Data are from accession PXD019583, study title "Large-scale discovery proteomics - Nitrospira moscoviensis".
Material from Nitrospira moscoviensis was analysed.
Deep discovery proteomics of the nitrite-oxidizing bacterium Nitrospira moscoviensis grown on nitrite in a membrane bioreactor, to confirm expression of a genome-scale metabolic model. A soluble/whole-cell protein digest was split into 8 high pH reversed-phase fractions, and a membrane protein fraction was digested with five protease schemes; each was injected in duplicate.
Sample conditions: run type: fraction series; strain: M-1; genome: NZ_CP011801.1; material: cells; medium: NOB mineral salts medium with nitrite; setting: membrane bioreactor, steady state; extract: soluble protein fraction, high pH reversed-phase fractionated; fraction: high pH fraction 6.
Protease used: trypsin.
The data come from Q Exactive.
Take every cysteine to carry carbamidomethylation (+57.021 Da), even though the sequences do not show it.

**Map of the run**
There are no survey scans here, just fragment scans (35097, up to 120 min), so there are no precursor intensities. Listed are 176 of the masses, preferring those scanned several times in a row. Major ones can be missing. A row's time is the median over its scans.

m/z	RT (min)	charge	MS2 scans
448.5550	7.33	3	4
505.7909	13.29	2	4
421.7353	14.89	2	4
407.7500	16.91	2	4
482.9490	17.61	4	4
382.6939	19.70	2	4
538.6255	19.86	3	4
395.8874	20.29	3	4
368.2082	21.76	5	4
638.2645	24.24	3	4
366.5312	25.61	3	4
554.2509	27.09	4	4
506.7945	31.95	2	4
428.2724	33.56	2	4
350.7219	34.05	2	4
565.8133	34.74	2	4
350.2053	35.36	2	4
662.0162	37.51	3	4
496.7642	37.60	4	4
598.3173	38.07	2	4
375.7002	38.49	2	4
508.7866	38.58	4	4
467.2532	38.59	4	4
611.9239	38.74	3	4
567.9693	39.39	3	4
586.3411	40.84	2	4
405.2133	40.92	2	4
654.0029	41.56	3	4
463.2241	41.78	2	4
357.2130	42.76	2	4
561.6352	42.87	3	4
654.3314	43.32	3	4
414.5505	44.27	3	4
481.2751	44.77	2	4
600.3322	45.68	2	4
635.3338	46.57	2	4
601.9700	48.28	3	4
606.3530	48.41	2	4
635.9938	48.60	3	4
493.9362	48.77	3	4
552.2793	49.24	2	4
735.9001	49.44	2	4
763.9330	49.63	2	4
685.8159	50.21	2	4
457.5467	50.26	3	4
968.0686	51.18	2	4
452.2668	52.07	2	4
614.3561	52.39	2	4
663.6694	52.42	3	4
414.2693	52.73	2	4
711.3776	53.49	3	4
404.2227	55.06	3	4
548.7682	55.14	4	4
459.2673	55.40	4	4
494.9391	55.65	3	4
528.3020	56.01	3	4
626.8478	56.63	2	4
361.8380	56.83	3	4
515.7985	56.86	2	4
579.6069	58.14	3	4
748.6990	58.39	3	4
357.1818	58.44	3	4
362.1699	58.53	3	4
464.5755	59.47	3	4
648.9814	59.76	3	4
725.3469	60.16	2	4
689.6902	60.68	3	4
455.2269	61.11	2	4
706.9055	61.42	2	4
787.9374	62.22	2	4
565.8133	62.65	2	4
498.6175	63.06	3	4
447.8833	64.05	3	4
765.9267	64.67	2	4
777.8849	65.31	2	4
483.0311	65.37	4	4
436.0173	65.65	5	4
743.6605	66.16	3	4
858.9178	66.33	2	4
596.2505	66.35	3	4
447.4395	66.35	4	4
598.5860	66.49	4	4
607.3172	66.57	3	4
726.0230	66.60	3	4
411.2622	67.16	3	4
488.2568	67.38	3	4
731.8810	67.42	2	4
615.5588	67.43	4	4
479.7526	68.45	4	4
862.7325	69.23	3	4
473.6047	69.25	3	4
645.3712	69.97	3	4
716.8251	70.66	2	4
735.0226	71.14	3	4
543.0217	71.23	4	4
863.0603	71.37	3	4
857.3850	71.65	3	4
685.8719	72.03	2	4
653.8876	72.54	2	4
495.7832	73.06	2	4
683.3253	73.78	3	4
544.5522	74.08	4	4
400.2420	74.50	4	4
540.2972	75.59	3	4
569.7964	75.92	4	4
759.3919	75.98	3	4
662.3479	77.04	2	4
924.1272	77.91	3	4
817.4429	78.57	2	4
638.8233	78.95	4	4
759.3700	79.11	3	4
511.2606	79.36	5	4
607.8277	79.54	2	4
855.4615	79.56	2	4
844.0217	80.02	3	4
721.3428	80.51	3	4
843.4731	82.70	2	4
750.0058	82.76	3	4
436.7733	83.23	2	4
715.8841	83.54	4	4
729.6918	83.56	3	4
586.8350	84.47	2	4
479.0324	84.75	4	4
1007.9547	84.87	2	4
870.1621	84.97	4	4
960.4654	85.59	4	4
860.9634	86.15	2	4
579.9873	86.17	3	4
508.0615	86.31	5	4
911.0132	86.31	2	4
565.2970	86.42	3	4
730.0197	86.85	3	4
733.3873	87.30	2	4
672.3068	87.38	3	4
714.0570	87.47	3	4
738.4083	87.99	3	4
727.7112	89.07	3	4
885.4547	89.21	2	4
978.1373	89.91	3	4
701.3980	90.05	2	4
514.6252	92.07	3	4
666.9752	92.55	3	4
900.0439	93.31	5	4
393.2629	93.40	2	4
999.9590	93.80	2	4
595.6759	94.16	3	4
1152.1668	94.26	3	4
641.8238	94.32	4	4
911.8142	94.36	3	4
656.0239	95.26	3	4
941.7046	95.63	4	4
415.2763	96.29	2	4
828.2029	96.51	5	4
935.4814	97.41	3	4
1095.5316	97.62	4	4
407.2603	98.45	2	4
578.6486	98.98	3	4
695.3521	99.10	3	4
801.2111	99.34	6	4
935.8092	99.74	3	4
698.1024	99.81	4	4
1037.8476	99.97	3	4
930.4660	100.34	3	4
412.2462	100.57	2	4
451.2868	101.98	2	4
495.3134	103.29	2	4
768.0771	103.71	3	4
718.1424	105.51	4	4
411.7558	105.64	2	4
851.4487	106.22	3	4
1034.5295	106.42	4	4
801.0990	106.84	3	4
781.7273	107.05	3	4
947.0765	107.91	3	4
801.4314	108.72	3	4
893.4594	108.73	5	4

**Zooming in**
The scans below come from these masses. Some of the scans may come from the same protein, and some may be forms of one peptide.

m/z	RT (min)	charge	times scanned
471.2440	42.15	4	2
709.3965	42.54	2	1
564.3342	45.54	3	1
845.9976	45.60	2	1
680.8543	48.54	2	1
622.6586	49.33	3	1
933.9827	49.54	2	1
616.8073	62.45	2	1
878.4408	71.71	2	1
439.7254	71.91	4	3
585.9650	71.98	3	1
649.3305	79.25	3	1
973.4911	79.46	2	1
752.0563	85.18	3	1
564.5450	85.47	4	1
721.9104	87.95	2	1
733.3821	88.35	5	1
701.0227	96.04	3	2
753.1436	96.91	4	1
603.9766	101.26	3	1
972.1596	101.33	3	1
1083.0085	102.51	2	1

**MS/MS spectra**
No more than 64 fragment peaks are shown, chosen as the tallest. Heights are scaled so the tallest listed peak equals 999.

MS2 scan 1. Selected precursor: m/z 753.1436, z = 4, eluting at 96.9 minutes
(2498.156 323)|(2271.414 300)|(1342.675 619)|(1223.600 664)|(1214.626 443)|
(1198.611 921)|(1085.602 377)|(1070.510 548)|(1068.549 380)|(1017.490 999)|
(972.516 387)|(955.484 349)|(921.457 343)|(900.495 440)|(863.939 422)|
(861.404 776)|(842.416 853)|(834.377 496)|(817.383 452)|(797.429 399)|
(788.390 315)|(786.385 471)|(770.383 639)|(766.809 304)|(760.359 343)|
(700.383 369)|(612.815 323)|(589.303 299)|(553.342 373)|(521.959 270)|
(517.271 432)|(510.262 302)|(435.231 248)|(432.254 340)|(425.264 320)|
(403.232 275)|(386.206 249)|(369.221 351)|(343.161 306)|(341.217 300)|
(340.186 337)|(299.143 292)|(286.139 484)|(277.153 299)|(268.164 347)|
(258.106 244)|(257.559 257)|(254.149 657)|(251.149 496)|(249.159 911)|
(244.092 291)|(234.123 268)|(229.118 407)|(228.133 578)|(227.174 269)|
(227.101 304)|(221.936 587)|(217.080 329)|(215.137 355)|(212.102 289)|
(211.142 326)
Fragment assignments: y3 = 425.26, y5 = 700.38, y7 = 900.50, y10 = 1214.63, y11 = 1342.68, y15++ = 863.94, b2 = 228.13, y9-NH3 = 1068.55
Candidate: NLVGADQATGAVAIGDIVQEGQTVQFHLR at M+2
Certainty: 85%
Runners-up: other (prob. 15%)
Source protein: FIST C-domain domain-containing protein (NITMOv2_0239, A0A0K2G6V2)

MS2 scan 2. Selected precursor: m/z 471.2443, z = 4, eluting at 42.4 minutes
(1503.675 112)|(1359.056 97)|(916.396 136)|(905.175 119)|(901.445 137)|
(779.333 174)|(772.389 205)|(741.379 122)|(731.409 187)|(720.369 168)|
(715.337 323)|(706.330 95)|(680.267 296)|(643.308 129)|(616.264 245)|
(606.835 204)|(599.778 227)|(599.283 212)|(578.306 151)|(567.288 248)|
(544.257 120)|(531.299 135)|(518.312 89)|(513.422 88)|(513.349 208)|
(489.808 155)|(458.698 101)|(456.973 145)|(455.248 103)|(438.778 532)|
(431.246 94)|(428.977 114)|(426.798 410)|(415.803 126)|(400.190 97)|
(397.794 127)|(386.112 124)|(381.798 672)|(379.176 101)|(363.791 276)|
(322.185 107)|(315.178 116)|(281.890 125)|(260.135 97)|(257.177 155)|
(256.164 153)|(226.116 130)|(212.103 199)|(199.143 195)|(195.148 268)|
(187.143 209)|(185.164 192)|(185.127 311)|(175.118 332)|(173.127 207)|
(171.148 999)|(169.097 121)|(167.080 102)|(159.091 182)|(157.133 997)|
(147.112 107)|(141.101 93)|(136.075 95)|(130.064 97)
Fragment assignments: y1 = 175.12, y3 = 379.18, y6 = 680.27, y7 = 779.33, y8 = 916.40, y8++ = 458.70, y11++ = 599.28, b2 = 199.14, y3-CH4SO = 315.18, y6-CH4SO = 616.26, y7-CH4SO = 715.34, y11-CH4SO++ = 567.29, a2 = 171.15, parent-CH4SO++++ = 455.25
Candidate: VVPNKFPALHVEGDM[+15.9949]GR
Certainty: 90%
Source protein: Galactose-1-phosphate uridylyltransferase (galT, A0A0K2GGP8)

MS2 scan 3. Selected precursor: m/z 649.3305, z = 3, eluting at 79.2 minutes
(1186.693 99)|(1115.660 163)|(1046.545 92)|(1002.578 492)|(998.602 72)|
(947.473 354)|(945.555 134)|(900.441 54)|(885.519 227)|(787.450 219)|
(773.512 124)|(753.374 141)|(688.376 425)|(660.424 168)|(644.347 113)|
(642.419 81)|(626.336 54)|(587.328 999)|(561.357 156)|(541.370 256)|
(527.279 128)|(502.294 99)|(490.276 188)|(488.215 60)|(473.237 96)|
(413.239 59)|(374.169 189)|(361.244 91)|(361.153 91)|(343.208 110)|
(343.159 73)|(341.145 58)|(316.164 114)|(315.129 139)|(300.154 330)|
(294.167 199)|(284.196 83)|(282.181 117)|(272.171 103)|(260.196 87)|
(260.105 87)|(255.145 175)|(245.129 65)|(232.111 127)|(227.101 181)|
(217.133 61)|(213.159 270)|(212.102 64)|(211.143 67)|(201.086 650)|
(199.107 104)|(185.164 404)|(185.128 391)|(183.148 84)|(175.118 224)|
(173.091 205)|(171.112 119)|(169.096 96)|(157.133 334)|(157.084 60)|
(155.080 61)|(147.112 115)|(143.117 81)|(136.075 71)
Fragment assignments: y1 = 175.12, y2 = 272.17, y3 = 343.21, y4 = 490.28, y5 = 587.33, y5++ = 294.17, y6 = 688.38, y7 = 787.45, y8 = 947.47, y9 = 1046.55, b2 = 213.16, b3 = 284.20, b4 = 413.24, b5 = 527.28, b7 = 753.37, b8 = 900.44, y2-NH3 = 255.15, a2 = 185.16, int AEN = 315.13, int PFA = 316.16, int ENP = 341.15, int CVT = 361.15, int PEF = 374.17, int PEFV = 473.24, int NPEF = 488.22
Candidate: IVAENPEFVCVTPFAPR
Certainty: 99%
Source protein: Galactose-1-phosphate uridylyltransferase (galT, A0A0K2GGP8)
Probably mixed in: AEVLGWTPAILK/2 at m/z 649.38, with y1 = 147.11, b2 = 201.09, y2 = 260.20, b3 = 300.15, y5 = 541.37, y6 = 642.42, y8 = 885.52, y9 = 998.60

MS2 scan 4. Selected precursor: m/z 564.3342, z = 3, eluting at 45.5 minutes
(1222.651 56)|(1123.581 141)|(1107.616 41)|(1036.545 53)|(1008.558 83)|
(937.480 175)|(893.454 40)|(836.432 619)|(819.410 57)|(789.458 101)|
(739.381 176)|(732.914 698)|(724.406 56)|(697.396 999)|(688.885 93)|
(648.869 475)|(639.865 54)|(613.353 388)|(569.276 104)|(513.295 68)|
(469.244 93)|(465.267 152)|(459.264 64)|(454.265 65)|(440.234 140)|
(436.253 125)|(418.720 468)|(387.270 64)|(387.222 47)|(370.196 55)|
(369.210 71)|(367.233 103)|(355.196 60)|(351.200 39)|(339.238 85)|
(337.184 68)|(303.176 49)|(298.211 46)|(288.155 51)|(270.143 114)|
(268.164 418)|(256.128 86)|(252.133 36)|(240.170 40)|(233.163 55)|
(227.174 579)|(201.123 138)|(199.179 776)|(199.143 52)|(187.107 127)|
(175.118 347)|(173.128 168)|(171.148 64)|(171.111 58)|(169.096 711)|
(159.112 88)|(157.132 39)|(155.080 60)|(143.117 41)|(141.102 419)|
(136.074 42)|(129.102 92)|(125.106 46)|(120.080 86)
Fragment assignments: y1 = 175.12, y3 = 387.27, y8++ = 513.30, y10++ = 613.35, y11++ = 648.87, y12++ = 697.40, y12+++ = 465.27, y13++ = 732.91, y14++ = 789.46, b2 = 227.17, b3 = 298.21, y8-NH3 = 1008.56, y9-NH3 = 1107.62, y11-H2O++ = 639.87, y12-NH3++ = 688.89, y13-NH3++ = 724.41, a2 = 199.18, int AP-CO = 141.10, int AP = 169.10, int PAT-H2O = 252.13, int PAT = 270.14
Candidate: LLAPATVQQRPELVR
Certainty: 99%
Source protein: Putative 3-oxoadipate enol-lactonase (NITMOv2_4059, A0A0K2GHL3)
Probably mixed in: LSPAVVSVTPGLEHQR/3 at m/z 563.98, with b2 = 201.12, y2 = 303.18, b4 = 369.21, y3 = 440.23, y4 = 569.28, y6 = 739.38, y7 = 836.43, y8 = 937.48, y9 = 1036.55, y10 = 1123.58, y11 = 1222.65

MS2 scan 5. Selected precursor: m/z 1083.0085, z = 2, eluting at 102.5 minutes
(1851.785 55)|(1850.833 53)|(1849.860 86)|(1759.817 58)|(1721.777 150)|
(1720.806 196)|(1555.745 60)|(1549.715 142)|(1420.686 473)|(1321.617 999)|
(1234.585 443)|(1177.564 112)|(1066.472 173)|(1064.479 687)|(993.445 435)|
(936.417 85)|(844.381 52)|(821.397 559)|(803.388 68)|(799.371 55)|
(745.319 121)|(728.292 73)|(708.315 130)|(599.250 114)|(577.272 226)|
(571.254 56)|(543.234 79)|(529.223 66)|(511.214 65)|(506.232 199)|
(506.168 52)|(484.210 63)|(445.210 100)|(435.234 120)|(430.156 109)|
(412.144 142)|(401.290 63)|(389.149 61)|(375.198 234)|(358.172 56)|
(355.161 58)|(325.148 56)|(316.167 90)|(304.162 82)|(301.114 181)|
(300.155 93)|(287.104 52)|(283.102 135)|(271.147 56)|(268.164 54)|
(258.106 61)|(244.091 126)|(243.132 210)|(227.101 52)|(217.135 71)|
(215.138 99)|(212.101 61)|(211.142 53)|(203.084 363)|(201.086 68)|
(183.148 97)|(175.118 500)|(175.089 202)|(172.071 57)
Fragment assignments: y1 = 175.12, y2 = 304.16, y3 = 375.20, y4 = 506.23, y5 = 577.27, y6 = 708.32, y7 = 821.40, y8 = 936.42, y9 = 993.45, y10 = 1064.48, y11 = 1177.56, y12 = 1234.59, y13 = 1321.62, y14 = 1420.69, y15 = 1549.72, y17 = 1720.81, b2 = 203.08, b3 = 316.17, b4 = 445.21, b7 = 745.32, b8 = 844.38, y3-NH3 = 358.17, y7-H2O = 803.39, b6-NH3 = 599.25, b7-NH3 = 728.29, a2 = 175.09, int GN = 172.07, int AE = 201.09, int IE-CO = 215.14, int IE = 243.13, int NE = 244.09, int EGN-H2O = 283.10, int IEG = 300.16, int EGN = 301.11, int EGNE = 430.16
Candidate: AMIEGNEVSGIAGDLMAMAER
Certainty: 90%
Source protein: Putative 3-oxoadipate enol-lactonase (NITMOv2_4059, A0A0K2GHL3)

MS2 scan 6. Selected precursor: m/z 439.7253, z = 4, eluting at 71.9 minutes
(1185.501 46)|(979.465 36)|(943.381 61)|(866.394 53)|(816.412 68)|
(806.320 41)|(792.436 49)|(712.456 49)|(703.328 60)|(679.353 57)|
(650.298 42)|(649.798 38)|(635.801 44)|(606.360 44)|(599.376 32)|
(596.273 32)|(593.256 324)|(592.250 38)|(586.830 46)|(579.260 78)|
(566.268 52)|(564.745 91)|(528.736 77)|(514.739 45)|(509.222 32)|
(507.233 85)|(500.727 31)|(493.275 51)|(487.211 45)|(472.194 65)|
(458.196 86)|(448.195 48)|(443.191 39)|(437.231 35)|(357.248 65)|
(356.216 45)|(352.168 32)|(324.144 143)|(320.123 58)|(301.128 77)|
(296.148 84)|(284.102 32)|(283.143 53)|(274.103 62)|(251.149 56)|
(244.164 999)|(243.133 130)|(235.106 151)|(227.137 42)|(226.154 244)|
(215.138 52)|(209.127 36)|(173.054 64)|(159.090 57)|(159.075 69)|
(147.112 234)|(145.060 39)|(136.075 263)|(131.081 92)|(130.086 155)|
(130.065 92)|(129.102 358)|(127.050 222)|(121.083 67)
Fragment assignments: y1 = 147.11, y2 = 244.16, y3 = 357.25, y5 = 599.38, y6 = 712.46, y9++ = 586.83, b2 = 159.08, b3 = 274.10, b9++ = 579.26, y1-H2O = 129.10, y1-NH3 = 130.09, y2-H2O = 226.15, y2-NH3 = 227.14, a2 = 131.08, int GDF = 320.12, int LEI = 356.22, int WHL = 437.23, int FYH = 448.20, int HLEI = 493.28, int WHLE = 566.27, imm. Y = 136.08, imm. W = 159.09
Candidate: TGDFYHWHLEIIPK
Certainty: 99%
Source protein: Galactose-1-phosphate uridylyltransferase (galT, A0A0K2GGP8)

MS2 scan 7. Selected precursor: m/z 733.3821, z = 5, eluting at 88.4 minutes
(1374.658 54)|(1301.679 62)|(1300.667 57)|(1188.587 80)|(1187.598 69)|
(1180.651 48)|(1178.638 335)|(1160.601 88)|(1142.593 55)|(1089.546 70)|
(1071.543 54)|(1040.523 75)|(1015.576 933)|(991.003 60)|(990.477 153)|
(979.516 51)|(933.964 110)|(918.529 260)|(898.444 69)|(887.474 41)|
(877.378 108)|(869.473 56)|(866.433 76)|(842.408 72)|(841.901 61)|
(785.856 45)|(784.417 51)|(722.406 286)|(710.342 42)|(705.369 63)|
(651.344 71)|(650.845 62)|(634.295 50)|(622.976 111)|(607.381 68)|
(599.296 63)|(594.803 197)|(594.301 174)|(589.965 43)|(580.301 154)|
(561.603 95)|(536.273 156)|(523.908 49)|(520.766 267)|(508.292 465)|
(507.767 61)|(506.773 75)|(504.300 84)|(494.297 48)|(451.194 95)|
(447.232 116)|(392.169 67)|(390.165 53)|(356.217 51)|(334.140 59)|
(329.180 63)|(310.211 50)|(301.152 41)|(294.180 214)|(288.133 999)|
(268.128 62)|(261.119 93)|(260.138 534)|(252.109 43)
Fragment assignments: y3 = 392.17, y5 = 634.30, y7 = 877.38, y8 = 990.48, y9 = 1089.55, y12 = 1374.66, y30+++ = 1071.54, b2 = 252.11, b16+++ = 523.91, b17++ = 841.90, b17+++ = 561.60, b18++ = 898.44, b18+++ = 599.30, b19++ = 933.96, b19+++ = 622.98, y9-H2O++ = 536.27, b17++ M+1 = 842.41
Candidate: NHGAAAGATLEHSHSQLIALPIVPTSVINEIEGCR
Certainty: 90%
Source protein: Galactose-1-phosphate uridylyltransferase (galT, A0A0K2GGP8)
Probably mixed in: TWYPPVTVIDFK/2 at m/z 733.39, with b2 = 288.13, y2 = 294.18, b3 = 451.19, y6 = 722.41, y8 = 918.53, y9 = 1015.58, y10 = 1178.64

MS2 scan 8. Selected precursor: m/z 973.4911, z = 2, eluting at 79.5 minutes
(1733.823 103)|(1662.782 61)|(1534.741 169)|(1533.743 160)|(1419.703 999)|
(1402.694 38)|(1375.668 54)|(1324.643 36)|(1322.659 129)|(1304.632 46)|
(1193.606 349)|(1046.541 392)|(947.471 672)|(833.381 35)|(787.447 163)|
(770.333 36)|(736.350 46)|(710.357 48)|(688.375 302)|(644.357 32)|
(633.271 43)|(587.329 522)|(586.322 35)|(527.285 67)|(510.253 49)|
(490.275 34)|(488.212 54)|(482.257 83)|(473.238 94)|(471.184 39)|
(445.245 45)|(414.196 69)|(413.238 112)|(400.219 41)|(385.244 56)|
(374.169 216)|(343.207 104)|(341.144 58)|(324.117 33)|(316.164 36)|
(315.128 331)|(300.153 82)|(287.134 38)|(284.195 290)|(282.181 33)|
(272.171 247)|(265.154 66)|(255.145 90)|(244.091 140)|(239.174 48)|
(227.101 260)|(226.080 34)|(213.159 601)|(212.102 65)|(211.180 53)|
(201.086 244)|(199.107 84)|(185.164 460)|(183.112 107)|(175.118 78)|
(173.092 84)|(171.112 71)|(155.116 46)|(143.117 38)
The same neutral mass as scan 3, in a different charge state and at about the same time. Shared peaks include that scan's y2, y3, y4, y5, y6, y7, y8 and y9.
Fragment assignments: y1 = 175.12, y2 = 272.17, y3 = 343.21, y4 = 490.28, y5 = 587.33, y6 = 688.38, y7 = 787.45, y8 = 947.47, y9 = 1046.54, y10 = 1193.61, y11 = 1322.66, y12 = 1419.70, y12++ = 710.36, y13 = 1533.74, y14 = 1662.78, y15 = 1733.82, b2 = 213.16, b3 = 284.20, b4 = 413.24, b5 = 527.29, y2-NH3 = 255.15, y11-H2O = 1304.63, b5-NH3 = 510.25, b7-NH3 = 736.35, a2 = 185.16, a4 = 385.24, int VA-CO = 143.12, int VA = 171.11, int AE-CO = 173.09, int TP = 199.11, int AE = 201.09, int NP = 212.10, int EN-H2O = 226.08, int PE = 227.10, int EN = 244.09, int VAE = 300.15, int AEN = 315.13, int PFA = 316.16, int ENP = 341.14, int PEF = 374.17, int VAEN = 414.20, int VTPF = 445.25, int PEFV = 473.24, int NPEF = 488.21, int PEFVC = 633.27, y13 M+1 = 1534.74
Candidate: IVAENPEFVCVTPFAPR
Certainty: 99%
Source protein: Galactose-1-phosphate uridylyltransferase (galT, A0A0K2GGP8)

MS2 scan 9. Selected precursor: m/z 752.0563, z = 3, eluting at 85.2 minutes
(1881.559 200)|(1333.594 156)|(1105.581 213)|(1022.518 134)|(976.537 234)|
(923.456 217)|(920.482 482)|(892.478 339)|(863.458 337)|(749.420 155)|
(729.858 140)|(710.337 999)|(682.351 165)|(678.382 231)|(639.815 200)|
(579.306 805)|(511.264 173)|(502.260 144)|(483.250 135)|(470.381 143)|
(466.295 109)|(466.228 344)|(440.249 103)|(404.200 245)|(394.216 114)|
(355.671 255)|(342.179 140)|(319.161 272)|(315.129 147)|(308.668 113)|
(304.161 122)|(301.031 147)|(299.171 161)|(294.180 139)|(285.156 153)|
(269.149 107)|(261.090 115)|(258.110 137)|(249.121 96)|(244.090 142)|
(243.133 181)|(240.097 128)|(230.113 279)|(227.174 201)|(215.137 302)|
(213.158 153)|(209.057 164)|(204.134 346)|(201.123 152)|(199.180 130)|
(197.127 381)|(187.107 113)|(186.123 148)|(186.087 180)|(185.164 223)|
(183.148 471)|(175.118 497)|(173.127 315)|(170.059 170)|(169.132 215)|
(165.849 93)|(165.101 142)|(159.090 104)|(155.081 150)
Fragment assignments: y2 = 204.13, y3 = 319.16, y4 = 466.23, y6 = 678.38, y7 = 749.42, y8 = 863.46, y9 = 976.54, y10 = 1105.58, b6 = 710.34, b6++ = 355.67, b7++ = 404.20, b8 = 920.48, b9++ = 511.26, b11++ = 639.82, y2-H2O = 186.12, y2-NH3 = 187.11, b9-H2O++ = 502.26, a8 = 892.48, int NAV = 285.16, int INA = 299.17, int PITQ = 440.25
Candidate: RHGVEMPITQEINAVLFDGK
Certainty: 99%
Source protein: Glycerol-3-phosphate dehydrogenase [NAD(P)+] (gpsA, A0A0K2G7I1)

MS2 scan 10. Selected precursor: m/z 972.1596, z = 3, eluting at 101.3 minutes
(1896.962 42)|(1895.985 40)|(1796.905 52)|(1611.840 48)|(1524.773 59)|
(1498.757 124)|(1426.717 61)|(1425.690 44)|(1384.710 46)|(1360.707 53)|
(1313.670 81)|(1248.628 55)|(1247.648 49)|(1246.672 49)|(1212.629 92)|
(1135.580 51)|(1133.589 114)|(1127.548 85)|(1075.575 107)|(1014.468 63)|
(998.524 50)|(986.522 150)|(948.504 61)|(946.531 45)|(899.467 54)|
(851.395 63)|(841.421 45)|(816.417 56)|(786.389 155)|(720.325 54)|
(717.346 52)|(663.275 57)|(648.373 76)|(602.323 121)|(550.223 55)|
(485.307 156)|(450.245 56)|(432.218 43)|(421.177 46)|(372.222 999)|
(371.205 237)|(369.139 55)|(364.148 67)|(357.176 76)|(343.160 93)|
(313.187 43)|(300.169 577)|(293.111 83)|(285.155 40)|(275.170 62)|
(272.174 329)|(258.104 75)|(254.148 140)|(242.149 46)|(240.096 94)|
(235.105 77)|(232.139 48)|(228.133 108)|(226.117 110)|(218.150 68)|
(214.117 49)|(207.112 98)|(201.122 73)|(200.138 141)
Fragment assignments: y2 = 218.15, y3 = 275.17, y4 = 372.22, y5 = 485.31, y6 = 648.37, y9 = 946.53, y10 = 1075.58, y11 = 1212.63, y12 = 1313.67, y13 = 1384.71, y14 = 1498.76, y15 = 1611.84, y17 = 1796.91, y18 = 1895.99, y18++ = 948.50, b2 = 300.17, b3 = 371.21, y2-H2O = 200.14, y2-NH3 = 201.12, a2 = 272.17, int AY-CO = 207.11, int VN = 214.12, int PGA = 226.12, int IN = 228.13, int AY = 235.11, int VNA = 285.16, int YE = 293.11, int VVN = 313.19, int QEV = 357.18, int AYE = 364.15, int WAYE = 550.22
Candidate: LWAYEQEVVNAINATHENALYLPGAK
Certainty: 99%
Source protein: Glycerol-3-phosphate dehydrogenase [NAD(P)+] (gpsA, A0A0K2G7I1)

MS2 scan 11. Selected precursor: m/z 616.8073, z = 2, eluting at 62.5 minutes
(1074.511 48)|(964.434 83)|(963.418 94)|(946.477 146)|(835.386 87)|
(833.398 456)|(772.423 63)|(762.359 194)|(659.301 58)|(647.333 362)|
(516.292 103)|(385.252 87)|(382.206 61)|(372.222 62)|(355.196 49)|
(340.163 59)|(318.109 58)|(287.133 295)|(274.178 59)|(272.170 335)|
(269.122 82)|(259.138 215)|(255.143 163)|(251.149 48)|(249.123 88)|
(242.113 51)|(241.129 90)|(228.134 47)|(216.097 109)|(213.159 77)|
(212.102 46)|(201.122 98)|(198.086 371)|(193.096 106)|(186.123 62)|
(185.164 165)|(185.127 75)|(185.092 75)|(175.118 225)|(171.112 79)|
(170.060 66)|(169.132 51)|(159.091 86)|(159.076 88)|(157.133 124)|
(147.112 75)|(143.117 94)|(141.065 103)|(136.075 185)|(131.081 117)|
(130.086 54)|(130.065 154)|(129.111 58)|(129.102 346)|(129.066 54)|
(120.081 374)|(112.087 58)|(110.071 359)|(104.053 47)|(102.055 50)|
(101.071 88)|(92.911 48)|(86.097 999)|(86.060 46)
Fragment assignments: y1 = 175.12, y2 = 272.17, y3 = 385.25, y4 = 516.29, y5 = 647.33, y6 = 762.36, y7 = 833.40, y8 = 946.48, b2 = 159.08, b3 = 216.10, b4 = 287.13, y2-NH3 = 255.14, b2-H2O = 141.07, b3-H2O = 198.09, b4-H2O = 269.12, b5-H2O = 382.21, a2 = 131.08, a4 = 259.14, int GA-CO = 101.07, int GA = 129.07, int AI-CO = 157.13, int AI = 185.13, int ADM = 318.11, imm. L/I = 86.10, imm. M = 104.05, imm. R-NH3 = 112.09
Candidate: GTGAIADMMIPR
Certainty: 99%
Source protein: Putative 3-oxoadipate enol-lactonase (NITMOv2_4059, A0A0K2GHL3)

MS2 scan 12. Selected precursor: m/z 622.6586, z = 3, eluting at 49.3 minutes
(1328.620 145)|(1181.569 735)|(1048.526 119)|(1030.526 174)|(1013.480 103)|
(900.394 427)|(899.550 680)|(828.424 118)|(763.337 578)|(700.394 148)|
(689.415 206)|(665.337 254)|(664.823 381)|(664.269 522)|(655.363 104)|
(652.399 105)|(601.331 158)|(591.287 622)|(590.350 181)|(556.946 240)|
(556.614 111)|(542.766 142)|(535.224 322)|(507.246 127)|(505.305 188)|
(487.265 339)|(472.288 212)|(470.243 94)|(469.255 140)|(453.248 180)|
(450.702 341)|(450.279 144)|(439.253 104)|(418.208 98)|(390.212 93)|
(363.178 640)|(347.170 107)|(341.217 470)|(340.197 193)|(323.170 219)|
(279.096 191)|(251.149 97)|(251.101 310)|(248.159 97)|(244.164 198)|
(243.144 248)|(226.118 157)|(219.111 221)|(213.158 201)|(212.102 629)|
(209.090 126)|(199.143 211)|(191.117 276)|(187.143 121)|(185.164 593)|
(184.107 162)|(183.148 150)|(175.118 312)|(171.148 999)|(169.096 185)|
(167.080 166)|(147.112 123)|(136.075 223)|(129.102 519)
Against scan 2, the neutral mass is about 15.99 Da lighter. Recurring here: that scan's b2 and y1. Moved by the same mass, divided by the ion's charge: that scan's y3 to 363.18, y6 to 664.27, y7 to 763.34, y8 to 900.39, y8++ to 450.70.
Fragment assignments: y1 = 175.12, y3 = 363.18, y5 = 535.22, y6 = 664.27, y7 = 763.34, y8 = 900.39, y8++ = 450.70, y9 = 1013.48, y9++ = 507.25, y10++ = 542.77, y11 = 1181.57, y11++ = 591.29, y12 = 1328.62, y12++ = 664.82, y15+++ = 556.61, b2 = 199.14, a2 = 171.15, int PNK = 340.20, int NKF = 390.21, int PNKF = 487.27
Candidate: VVPNKFPALHVEGDMGR
Certainty: 99%
Source protein: Galactose-1-phosphate uridylyltransferase (galT, A0A0K2GGP8)

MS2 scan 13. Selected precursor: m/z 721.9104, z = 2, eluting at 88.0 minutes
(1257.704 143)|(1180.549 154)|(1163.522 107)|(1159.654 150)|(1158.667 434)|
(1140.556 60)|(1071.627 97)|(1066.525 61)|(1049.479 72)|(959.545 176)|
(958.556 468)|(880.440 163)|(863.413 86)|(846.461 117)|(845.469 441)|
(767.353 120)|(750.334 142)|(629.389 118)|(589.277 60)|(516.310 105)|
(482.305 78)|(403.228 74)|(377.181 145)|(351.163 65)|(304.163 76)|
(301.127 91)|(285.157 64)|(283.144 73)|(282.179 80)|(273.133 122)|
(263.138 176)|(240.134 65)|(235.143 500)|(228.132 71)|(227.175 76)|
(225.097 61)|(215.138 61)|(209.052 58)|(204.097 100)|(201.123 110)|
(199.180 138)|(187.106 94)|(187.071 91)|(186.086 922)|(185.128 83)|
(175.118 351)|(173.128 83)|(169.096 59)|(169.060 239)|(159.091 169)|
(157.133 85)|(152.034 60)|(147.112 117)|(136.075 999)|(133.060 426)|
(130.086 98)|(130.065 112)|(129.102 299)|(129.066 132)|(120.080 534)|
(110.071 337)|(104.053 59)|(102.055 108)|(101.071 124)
Fragment assignments: y1 = 175.12, y2 = 304.16, y3 = 403.23, y4 = 516.31, y5 = 629.39, y7 = 845.47, y8 = 958.56, y9 = 1071.63, y10 = 1158.67, b2 = 186.09, b3 = 285.16, b2-NH3 = 169.06, imm. Q = 101.07, imm. E = 102.06
Candidate: GQVSLLSEILVER
Certainty: 99%
Source protein: FIST C-domain domain-containing protein (NITMOv2_0239, A0A0K2G6V2)

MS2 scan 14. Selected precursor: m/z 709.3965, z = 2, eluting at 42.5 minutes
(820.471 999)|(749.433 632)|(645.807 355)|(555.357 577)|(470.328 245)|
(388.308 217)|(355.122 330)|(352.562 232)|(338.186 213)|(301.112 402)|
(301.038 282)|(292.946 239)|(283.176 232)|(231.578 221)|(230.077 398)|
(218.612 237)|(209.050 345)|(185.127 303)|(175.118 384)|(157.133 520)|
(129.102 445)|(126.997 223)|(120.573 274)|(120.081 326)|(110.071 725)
Fragment assignments: y1 = 175.12, y5 = 555.36, y7 = 749.43, y8 = 820.47, b2 = 185.13, a2 = 157.13, int ND = 230.08, int NDA = 301.11, imm. H = 110.07
Candidate: ALNDAIAGHPVLAR
Certainty: 90%
Source protein: Orotate phosphoribosyltransferase (Modular protein) (NITMOv2_4557, A0A0K2GJ23)

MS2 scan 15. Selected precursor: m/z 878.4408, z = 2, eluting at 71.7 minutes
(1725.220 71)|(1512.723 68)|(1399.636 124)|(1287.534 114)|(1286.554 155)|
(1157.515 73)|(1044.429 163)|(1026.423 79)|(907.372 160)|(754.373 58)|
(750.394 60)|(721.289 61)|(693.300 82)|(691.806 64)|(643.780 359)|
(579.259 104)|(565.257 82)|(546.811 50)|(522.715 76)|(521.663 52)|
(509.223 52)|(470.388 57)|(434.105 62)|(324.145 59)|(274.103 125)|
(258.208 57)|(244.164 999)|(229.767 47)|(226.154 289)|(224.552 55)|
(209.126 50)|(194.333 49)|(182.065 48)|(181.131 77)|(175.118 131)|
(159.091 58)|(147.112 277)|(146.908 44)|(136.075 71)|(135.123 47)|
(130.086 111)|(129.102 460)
The same neutral mass as scan 6, in a different charge state and at about the same time. The peaks in common include scan 6's b3, b9++, y1 and y2.
Fragment assignments: y1 = 147.11, y2 = 244.16, b3 = 274.10, b6 = 721.29, b7 = 907.37, b8 = 1044.43, b8++ = 522.72, b9 = 1157.52, b9++ = 579.26, b10 = 1286.55, b10++ = 643.78, b11 = 1399.64, b12 = 1512.72, y1-H2O = 129.10, y1-NH3 = 130.09, y2-H2O = 226.15, b8-H2O = 1026.42, a6 = 693.30, int HW = 324.15, imm. Y = 136.08, imm. W = 159.09
Candidate: TGDFYHWHLEIIPK
Certainty: 99%
Source protein: Galactose-1-phosphate uridylyltransferase (galT, A0A0K2GGP8)

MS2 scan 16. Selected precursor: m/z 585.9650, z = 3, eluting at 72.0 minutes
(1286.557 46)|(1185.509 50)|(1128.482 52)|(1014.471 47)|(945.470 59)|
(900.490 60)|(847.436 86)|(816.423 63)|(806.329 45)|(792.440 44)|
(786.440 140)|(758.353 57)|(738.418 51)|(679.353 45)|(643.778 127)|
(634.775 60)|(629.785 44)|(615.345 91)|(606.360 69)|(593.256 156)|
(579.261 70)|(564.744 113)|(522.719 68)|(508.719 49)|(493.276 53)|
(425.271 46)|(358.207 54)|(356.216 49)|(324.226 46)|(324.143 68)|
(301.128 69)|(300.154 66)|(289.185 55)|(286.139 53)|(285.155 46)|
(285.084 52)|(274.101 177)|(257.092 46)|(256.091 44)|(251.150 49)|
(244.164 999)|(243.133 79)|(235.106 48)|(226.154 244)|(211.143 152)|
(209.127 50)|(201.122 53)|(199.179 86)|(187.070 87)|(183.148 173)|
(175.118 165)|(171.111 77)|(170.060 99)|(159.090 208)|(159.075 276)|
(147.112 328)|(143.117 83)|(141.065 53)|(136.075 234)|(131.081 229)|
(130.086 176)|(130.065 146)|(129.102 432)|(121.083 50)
Same neutral mass as scan 6, at another charge and at about the same time. Recurring here: scan 6's b2, b3, b9++, y1 and y2.
Fragment assignments: y1 = 147.11, y2 = 244.16, y7++ = 425.27, b2 = 159.08, b3 = 274.10, b8++ = 522.72, b9++ = 579.26, b10 = 1286.56, b10++ = 643.78, y1-H2O = 129.10, y1-NH3 = 130.09, y2-H2O = 226.15, b2-H2O = 141.07, b3-H2O = 256.09, b10-H2O++ = 634.78, a2 = 131.08, int IP-CO = 183.15, int IP = 211.14, int LE = 243.13, int HL = 251.15, int YH = 301.13, int HW = 324.14, int IIP = 324.23, int LEI = 356.22, int HLEI = 493.28, imm. Y = 136.08, imm. W = 159.09
Candidate: TGDFYHWHLEIIPK
Certainty: 99%
Source protein: Galactose-1-phosphate uridylyltransferase (galT, A0A0K2GGP8)

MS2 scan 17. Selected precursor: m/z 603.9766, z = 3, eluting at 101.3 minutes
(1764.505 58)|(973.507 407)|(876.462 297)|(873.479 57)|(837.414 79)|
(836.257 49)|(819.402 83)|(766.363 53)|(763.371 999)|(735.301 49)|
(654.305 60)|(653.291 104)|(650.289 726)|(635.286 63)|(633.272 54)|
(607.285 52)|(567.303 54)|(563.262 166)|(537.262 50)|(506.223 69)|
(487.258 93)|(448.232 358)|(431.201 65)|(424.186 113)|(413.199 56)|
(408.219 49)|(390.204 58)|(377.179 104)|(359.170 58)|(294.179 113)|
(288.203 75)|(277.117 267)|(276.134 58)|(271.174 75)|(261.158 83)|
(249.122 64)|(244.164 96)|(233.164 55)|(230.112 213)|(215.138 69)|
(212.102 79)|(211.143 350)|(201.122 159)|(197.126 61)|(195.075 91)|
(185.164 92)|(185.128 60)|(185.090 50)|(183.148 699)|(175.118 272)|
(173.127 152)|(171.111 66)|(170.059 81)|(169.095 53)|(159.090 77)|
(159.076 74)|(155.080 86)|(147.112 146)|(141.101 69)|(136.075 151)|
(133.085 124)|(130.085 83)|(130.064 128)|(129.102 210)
Fragment assignments: y1 = 175.12, y2 = 288.20, y3 = 448.23, y4 = 563.26, y5 = 650.29, y6 = 763.37, y7 = 876.46, y8 = 973.51, y8++ = 487.26, b2 = 230.11, b3 = 377.18, b4 = 506.22, b5 = 653.29, b6 = 766.36, b7 = 837.41, y2-NH3 = 271.17, y3-NH3 = 431.20, y5-NH3 = 633.27, b2-H2O = 212.10, b3-H2O = 359.17, b5-H2O = 635.29, b7-H2O = 819.40, int AP-CO = 141.10, int AP = 169.10, int LS-CO = 173.13, int PI-CO = 183.15, int LA = 185.13, int LS = 201.12, int PI = 211.14, int FL-CO = 233.16, int FE-CO = 249.12, int FL = 261.16, int QF = 276.13, int FE = 277.12, int EFL = 390.20, int FEF = 424.19
Candidate: TQFEFLAPILSDCLR
Certainty: 99%
Source protein: Galactose-1-phosphate uridylyltransferase (galT, A0A0K2GGP8)

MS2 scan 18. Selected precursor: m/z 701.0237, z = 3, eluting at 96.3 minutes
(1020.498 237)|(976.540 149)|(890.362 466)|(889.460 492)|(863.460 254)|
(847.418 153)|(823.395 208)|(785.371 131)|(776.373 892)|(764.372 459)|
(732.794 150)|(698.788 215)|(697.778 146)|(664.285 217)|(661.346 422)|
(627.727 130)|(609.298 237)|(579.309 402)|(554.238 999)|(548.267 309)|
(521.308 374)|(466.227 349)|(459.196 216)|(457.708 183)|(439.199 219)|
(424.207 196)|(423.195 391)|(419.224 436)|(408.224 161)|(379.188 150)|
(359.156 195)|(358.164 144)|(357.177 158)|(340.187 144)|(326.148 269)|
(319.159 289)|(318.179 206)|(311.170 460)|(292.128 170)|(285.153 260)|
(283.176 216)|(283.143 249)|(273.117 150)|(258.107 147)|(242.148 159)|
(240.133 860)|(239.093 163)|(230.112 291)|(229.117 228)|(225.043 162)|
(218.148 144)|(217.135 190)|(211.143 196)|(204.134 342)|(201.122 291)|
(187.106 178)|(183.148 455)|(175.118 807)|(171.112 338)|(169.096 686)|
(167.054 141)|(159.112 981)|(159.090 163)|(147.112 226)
Fragment assignments: y1 = 147.11, y2 = 204.13, y3 = 319.16, y4 = 466.23, y5 = 579.31, y8 = 863.46, y9 = 976.54, b4 = 423.20, b5 = 554.24, b6++ = 326.15, b7 = 764.37, y2-NH3 = 187.11, y6-NH3 = 661.35, b8-H2O = 847.42, b8-H2O++ = 424.21, b11-H2O++ = 609.30, int NAV = 285.15, int EIN = 357.18, int TQE = 359.16
Candidate: HGVEMPITQEINAVLFDGK at M+3
Certainty: 95%
Source protein: Glycerol-3-phosphate dehydrogenase [NAD(P)+] (gpsA, A0A0K2G7I1)

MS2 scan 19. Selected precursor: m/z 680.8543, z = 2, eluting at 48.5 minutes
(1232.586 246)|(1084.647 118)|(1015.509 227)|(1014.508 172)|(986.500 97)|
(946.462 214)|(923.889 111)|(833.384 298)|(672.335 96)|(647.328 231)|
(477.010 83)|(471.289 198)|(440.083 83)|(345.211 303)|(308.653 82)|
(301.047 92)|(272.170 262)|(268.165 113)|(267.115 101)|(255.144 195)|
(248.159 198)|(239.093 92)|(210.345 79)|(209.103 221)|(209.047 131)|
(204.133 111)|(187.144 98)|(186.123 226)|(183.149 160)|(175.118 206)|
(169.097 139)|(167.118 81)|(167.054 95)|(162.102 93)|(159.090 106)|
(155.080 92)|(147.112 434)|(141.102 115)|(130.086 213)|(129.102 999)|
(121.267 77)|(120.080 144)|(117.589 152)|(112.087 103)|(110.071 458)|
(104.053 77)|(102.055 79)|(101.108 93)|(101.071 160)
Relative to scan 11, this peptide measures about 128.09 Da heavier. Shared peaks include scan 11's y1, y2, y5, y7 and y8.
Fragment assignments: y1 = 175.12, y2 = 272.17, y5 = 647.33, y7 = 833.38, y8 = 946.46, y12 = 1232.59, b2 = 186.12, y2-NH3 = 255.14, b2-NH3 = 169.10, a1 = 101.11, parent-NH3++ = 672.34, imm. M = 104.05, imm. R-NH3 = 112.09
Candidate: KGTGAIADMMIPR
Certainty: 90%
Source protein: Putative 3-oxoadipate enol-lactonase (NITMOv2_4059, A0A0K2GHL3)

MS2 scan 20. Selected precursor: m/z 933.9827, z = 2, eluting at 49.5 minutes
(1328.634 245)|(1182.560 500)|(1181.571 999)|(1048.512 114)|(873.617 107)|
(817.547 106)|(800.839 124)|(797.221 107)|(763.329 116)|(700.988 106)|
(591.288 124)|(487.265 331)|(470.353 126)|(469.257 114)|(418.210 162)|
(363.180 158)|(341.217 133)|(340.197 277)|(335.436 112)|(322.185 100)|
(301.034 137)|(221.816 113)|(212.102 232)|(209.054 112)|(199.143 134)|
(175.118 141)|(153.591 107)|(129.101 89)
Fragment assignments: y1 = 175.12, y3 = 363.18, y11 = 1181.57, y11++ = 591.29, y12 = 1328.63, b2 = 199.14, int ALH = 322.19, int PNK = 340.20, int PNKF = 487.27
Candidate: VVPNKFPALHVEGDMGR at M+1
Certainty: 85%
Runners-up: other (prob. 15%)
Source protein: Galactose-1-phosphate uridylyltransferase (galT, A0A0K2GGP8)

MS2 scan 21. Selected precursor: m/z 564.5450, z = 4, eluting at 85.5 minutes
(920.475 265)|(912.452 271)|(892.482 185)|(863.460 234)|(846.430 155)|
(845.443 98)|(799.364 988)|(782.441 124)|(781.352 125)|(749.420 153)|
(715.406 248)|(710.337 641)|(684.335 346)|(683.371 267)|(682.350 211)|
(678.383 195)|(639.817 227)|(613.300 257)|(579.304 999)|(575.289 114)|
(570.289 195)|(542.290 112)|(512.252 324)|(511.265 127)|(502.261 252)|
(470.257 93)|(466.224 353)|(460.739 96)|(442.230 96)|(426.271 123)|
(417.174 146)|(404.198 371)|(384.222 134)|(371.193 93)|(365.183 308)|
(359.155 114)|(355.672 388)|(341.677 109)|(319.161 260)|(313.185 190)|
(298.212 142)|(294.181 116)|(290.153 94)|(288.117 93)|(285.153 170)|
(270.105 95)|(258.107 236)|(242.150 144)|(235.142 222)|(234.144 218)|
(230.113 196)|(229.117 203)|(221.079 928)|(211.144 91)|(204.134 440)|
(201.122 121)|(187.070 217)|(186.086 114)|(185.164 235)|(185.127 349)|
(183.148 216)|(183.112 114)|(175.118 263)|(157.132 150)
Fragment assignments: y2 = 204.13, y3 = 319.16, y4 = 466.22, y6 = 678.38, y7 = 749.42, y8 = 863.46, b5 = 579.30, b5++ = 290.15, b6 = 710.34, b6++ = 355.67, b7++ = 404.20, b8 = 920.48, b8++ = 460.74, b9++ = 511.27, b10++ = 575.29, b11++ = 639.82, y8-H2O = 845.44, y8-NH3 = 846.43, b9-H2O++ = 502.26, a8 = 892.48, int NAV = 285.15, int TQE = 359.16, int QEI = 371.19
Candidate: RHGVEMPITQEINAVLFDGK at M+1
Certainty: 99%
Source protein: Glycerol-3-phosphate dehydrogenase [NAD(P)+] (gpsA, A0A0K2G7I1)

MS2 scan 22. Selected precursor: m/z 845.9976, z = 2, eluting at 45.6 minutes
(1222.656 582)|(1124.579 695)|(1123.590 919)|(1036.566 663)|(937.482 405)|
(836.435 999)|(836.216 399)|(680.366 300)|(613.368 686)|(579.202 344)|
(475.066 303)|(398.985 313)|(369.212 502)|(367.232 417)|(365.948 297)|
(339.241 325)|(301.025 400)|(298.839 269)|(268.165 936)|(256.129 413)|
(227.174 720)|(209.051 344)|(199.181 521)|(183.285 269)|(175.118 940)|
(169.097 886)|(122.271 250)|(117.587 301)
Fragment assignments: y1 = 175.12, y5 = 613.37, b2 = 227.17, a2 = 199.18
Candidate: LLAPATVQQRPELVR
Certainty: 60%
Runners-up: other (prob. 40%)
Source protein: Putative 3-oxoadipate enol-lactonase (NITMOv2_4059, A0A0K2GHL3), if the peptide is right

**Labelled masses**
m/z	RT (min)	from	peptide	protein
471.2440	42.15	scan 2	VVPNKFPALHVEGDM[+15.9949]GR	galT
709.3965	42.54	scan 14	ALNDAIAGHPVLAR	Orotate phosphoribosyltransferase (Modular protein) (A0A0K2GJ23)
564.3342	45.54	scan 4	LLAPATVQQRPELVR	Putative 3-oxoadipate enol-lactonase (A0A0K2GHL3)
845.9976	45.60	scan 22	LLAPATVQQRPELVR (uncertain)	Putative 3-oxoadipate enol-lactonase (A0A0K2GHL3), if the peptide is right
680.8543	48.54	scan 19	KGTGAIADMMIPR	Putative 3-oxoadipate enol-lactonase (A0A0K2GHL3)
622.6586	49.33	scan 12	VVPNKFPALHVEGDMGR	galT
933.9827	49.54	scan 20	VVPNKFPALHVEGDMGR at M+1	galT
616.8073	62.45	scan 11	GTGAIADMMIPR	Putative 3-oxoadipate enol-lactonase (A0A0K2GHL3)
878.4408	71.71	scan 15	TGDFYHWHLEIIPK	galT
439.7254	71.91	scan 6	TGDFYHWHLEIIPK	galT
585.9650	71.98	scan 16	TGDFYHWHLEIIPK	galT
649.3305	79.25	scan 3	IVAENPEFVCVTPFAPR	galT
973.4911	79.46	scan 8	IVAENPEFVCVTPFAPR	galT
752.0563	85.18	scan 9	RHGVEMPITQEINAVLFDGK	gpsA
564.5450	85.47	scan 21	RHGVEMPITQEINAVLFDGK at M+1	gpsA
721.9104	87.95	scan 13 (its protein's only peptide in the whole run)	GQVSLLSEILVER	FIST C-domain domain-containing protein (A0A0K2G6V2) (rests on one peptide)
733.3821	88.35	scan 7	NHGAAAGATLEHSHSQLIALPIVPTSVINEIEGCR	galT
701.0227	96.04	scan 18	HGVEMPITQEINAVLFDGK at M+3	gpsA
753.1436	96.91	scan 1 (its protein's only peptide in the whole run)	NLVGADQATGAVAIGDIVQEGQTVQFHLR at M+2	FIST C-domain domain-containing protein (A0A0K2G6V2) (rests on one peptide)
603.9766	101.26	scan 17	TQFEFLAPILSDCLR	galT
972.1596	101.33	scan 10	LWAYEQEVVNAINATHENALYLPGAK	gpsA
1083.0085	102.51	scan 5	AMIEGNEVSGIAGDLMAMAER	Putative 3-oxoadipate enol-lactonase (A0A0K2GHL3)

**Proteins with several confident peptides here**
- Scans 1 and 13: 2 peptides of FIST C-domain domain-containing protein (NITMOv2_0239, A0A0K2G6V2). These scans cover residues 60-72 and 283-311 of its 408 residues.
- Scans 2, 3, 6, 7, 8, 12, 15, 16, 17 and 20: 5 peptides of Galactose-1-phosphate uridylyltransferase (galT, A0A0K2GGP8). These scans cover residues 74-90, 154-188, 213-229, 251-265 and 289-302 of its 334 residues.
- Scans 4, 5, 11 and 19: 4 peptides of Putative 3-oxoadipate enol-lactonase (NITMOv2_4059, A0A0K2GHL3). These scans cover residues 140-167 and 171-191 of its 263 residues. Scan 22 may belong here too.
- Scans 9, 10, 18 and 21: 3 peptides of Glycerol-3-phosphate dehydrogenase [NAD(P)+] (gpsA, A0A0K2G7I1). These scans cover residues 34-59 and 301-320 of its 341 residues.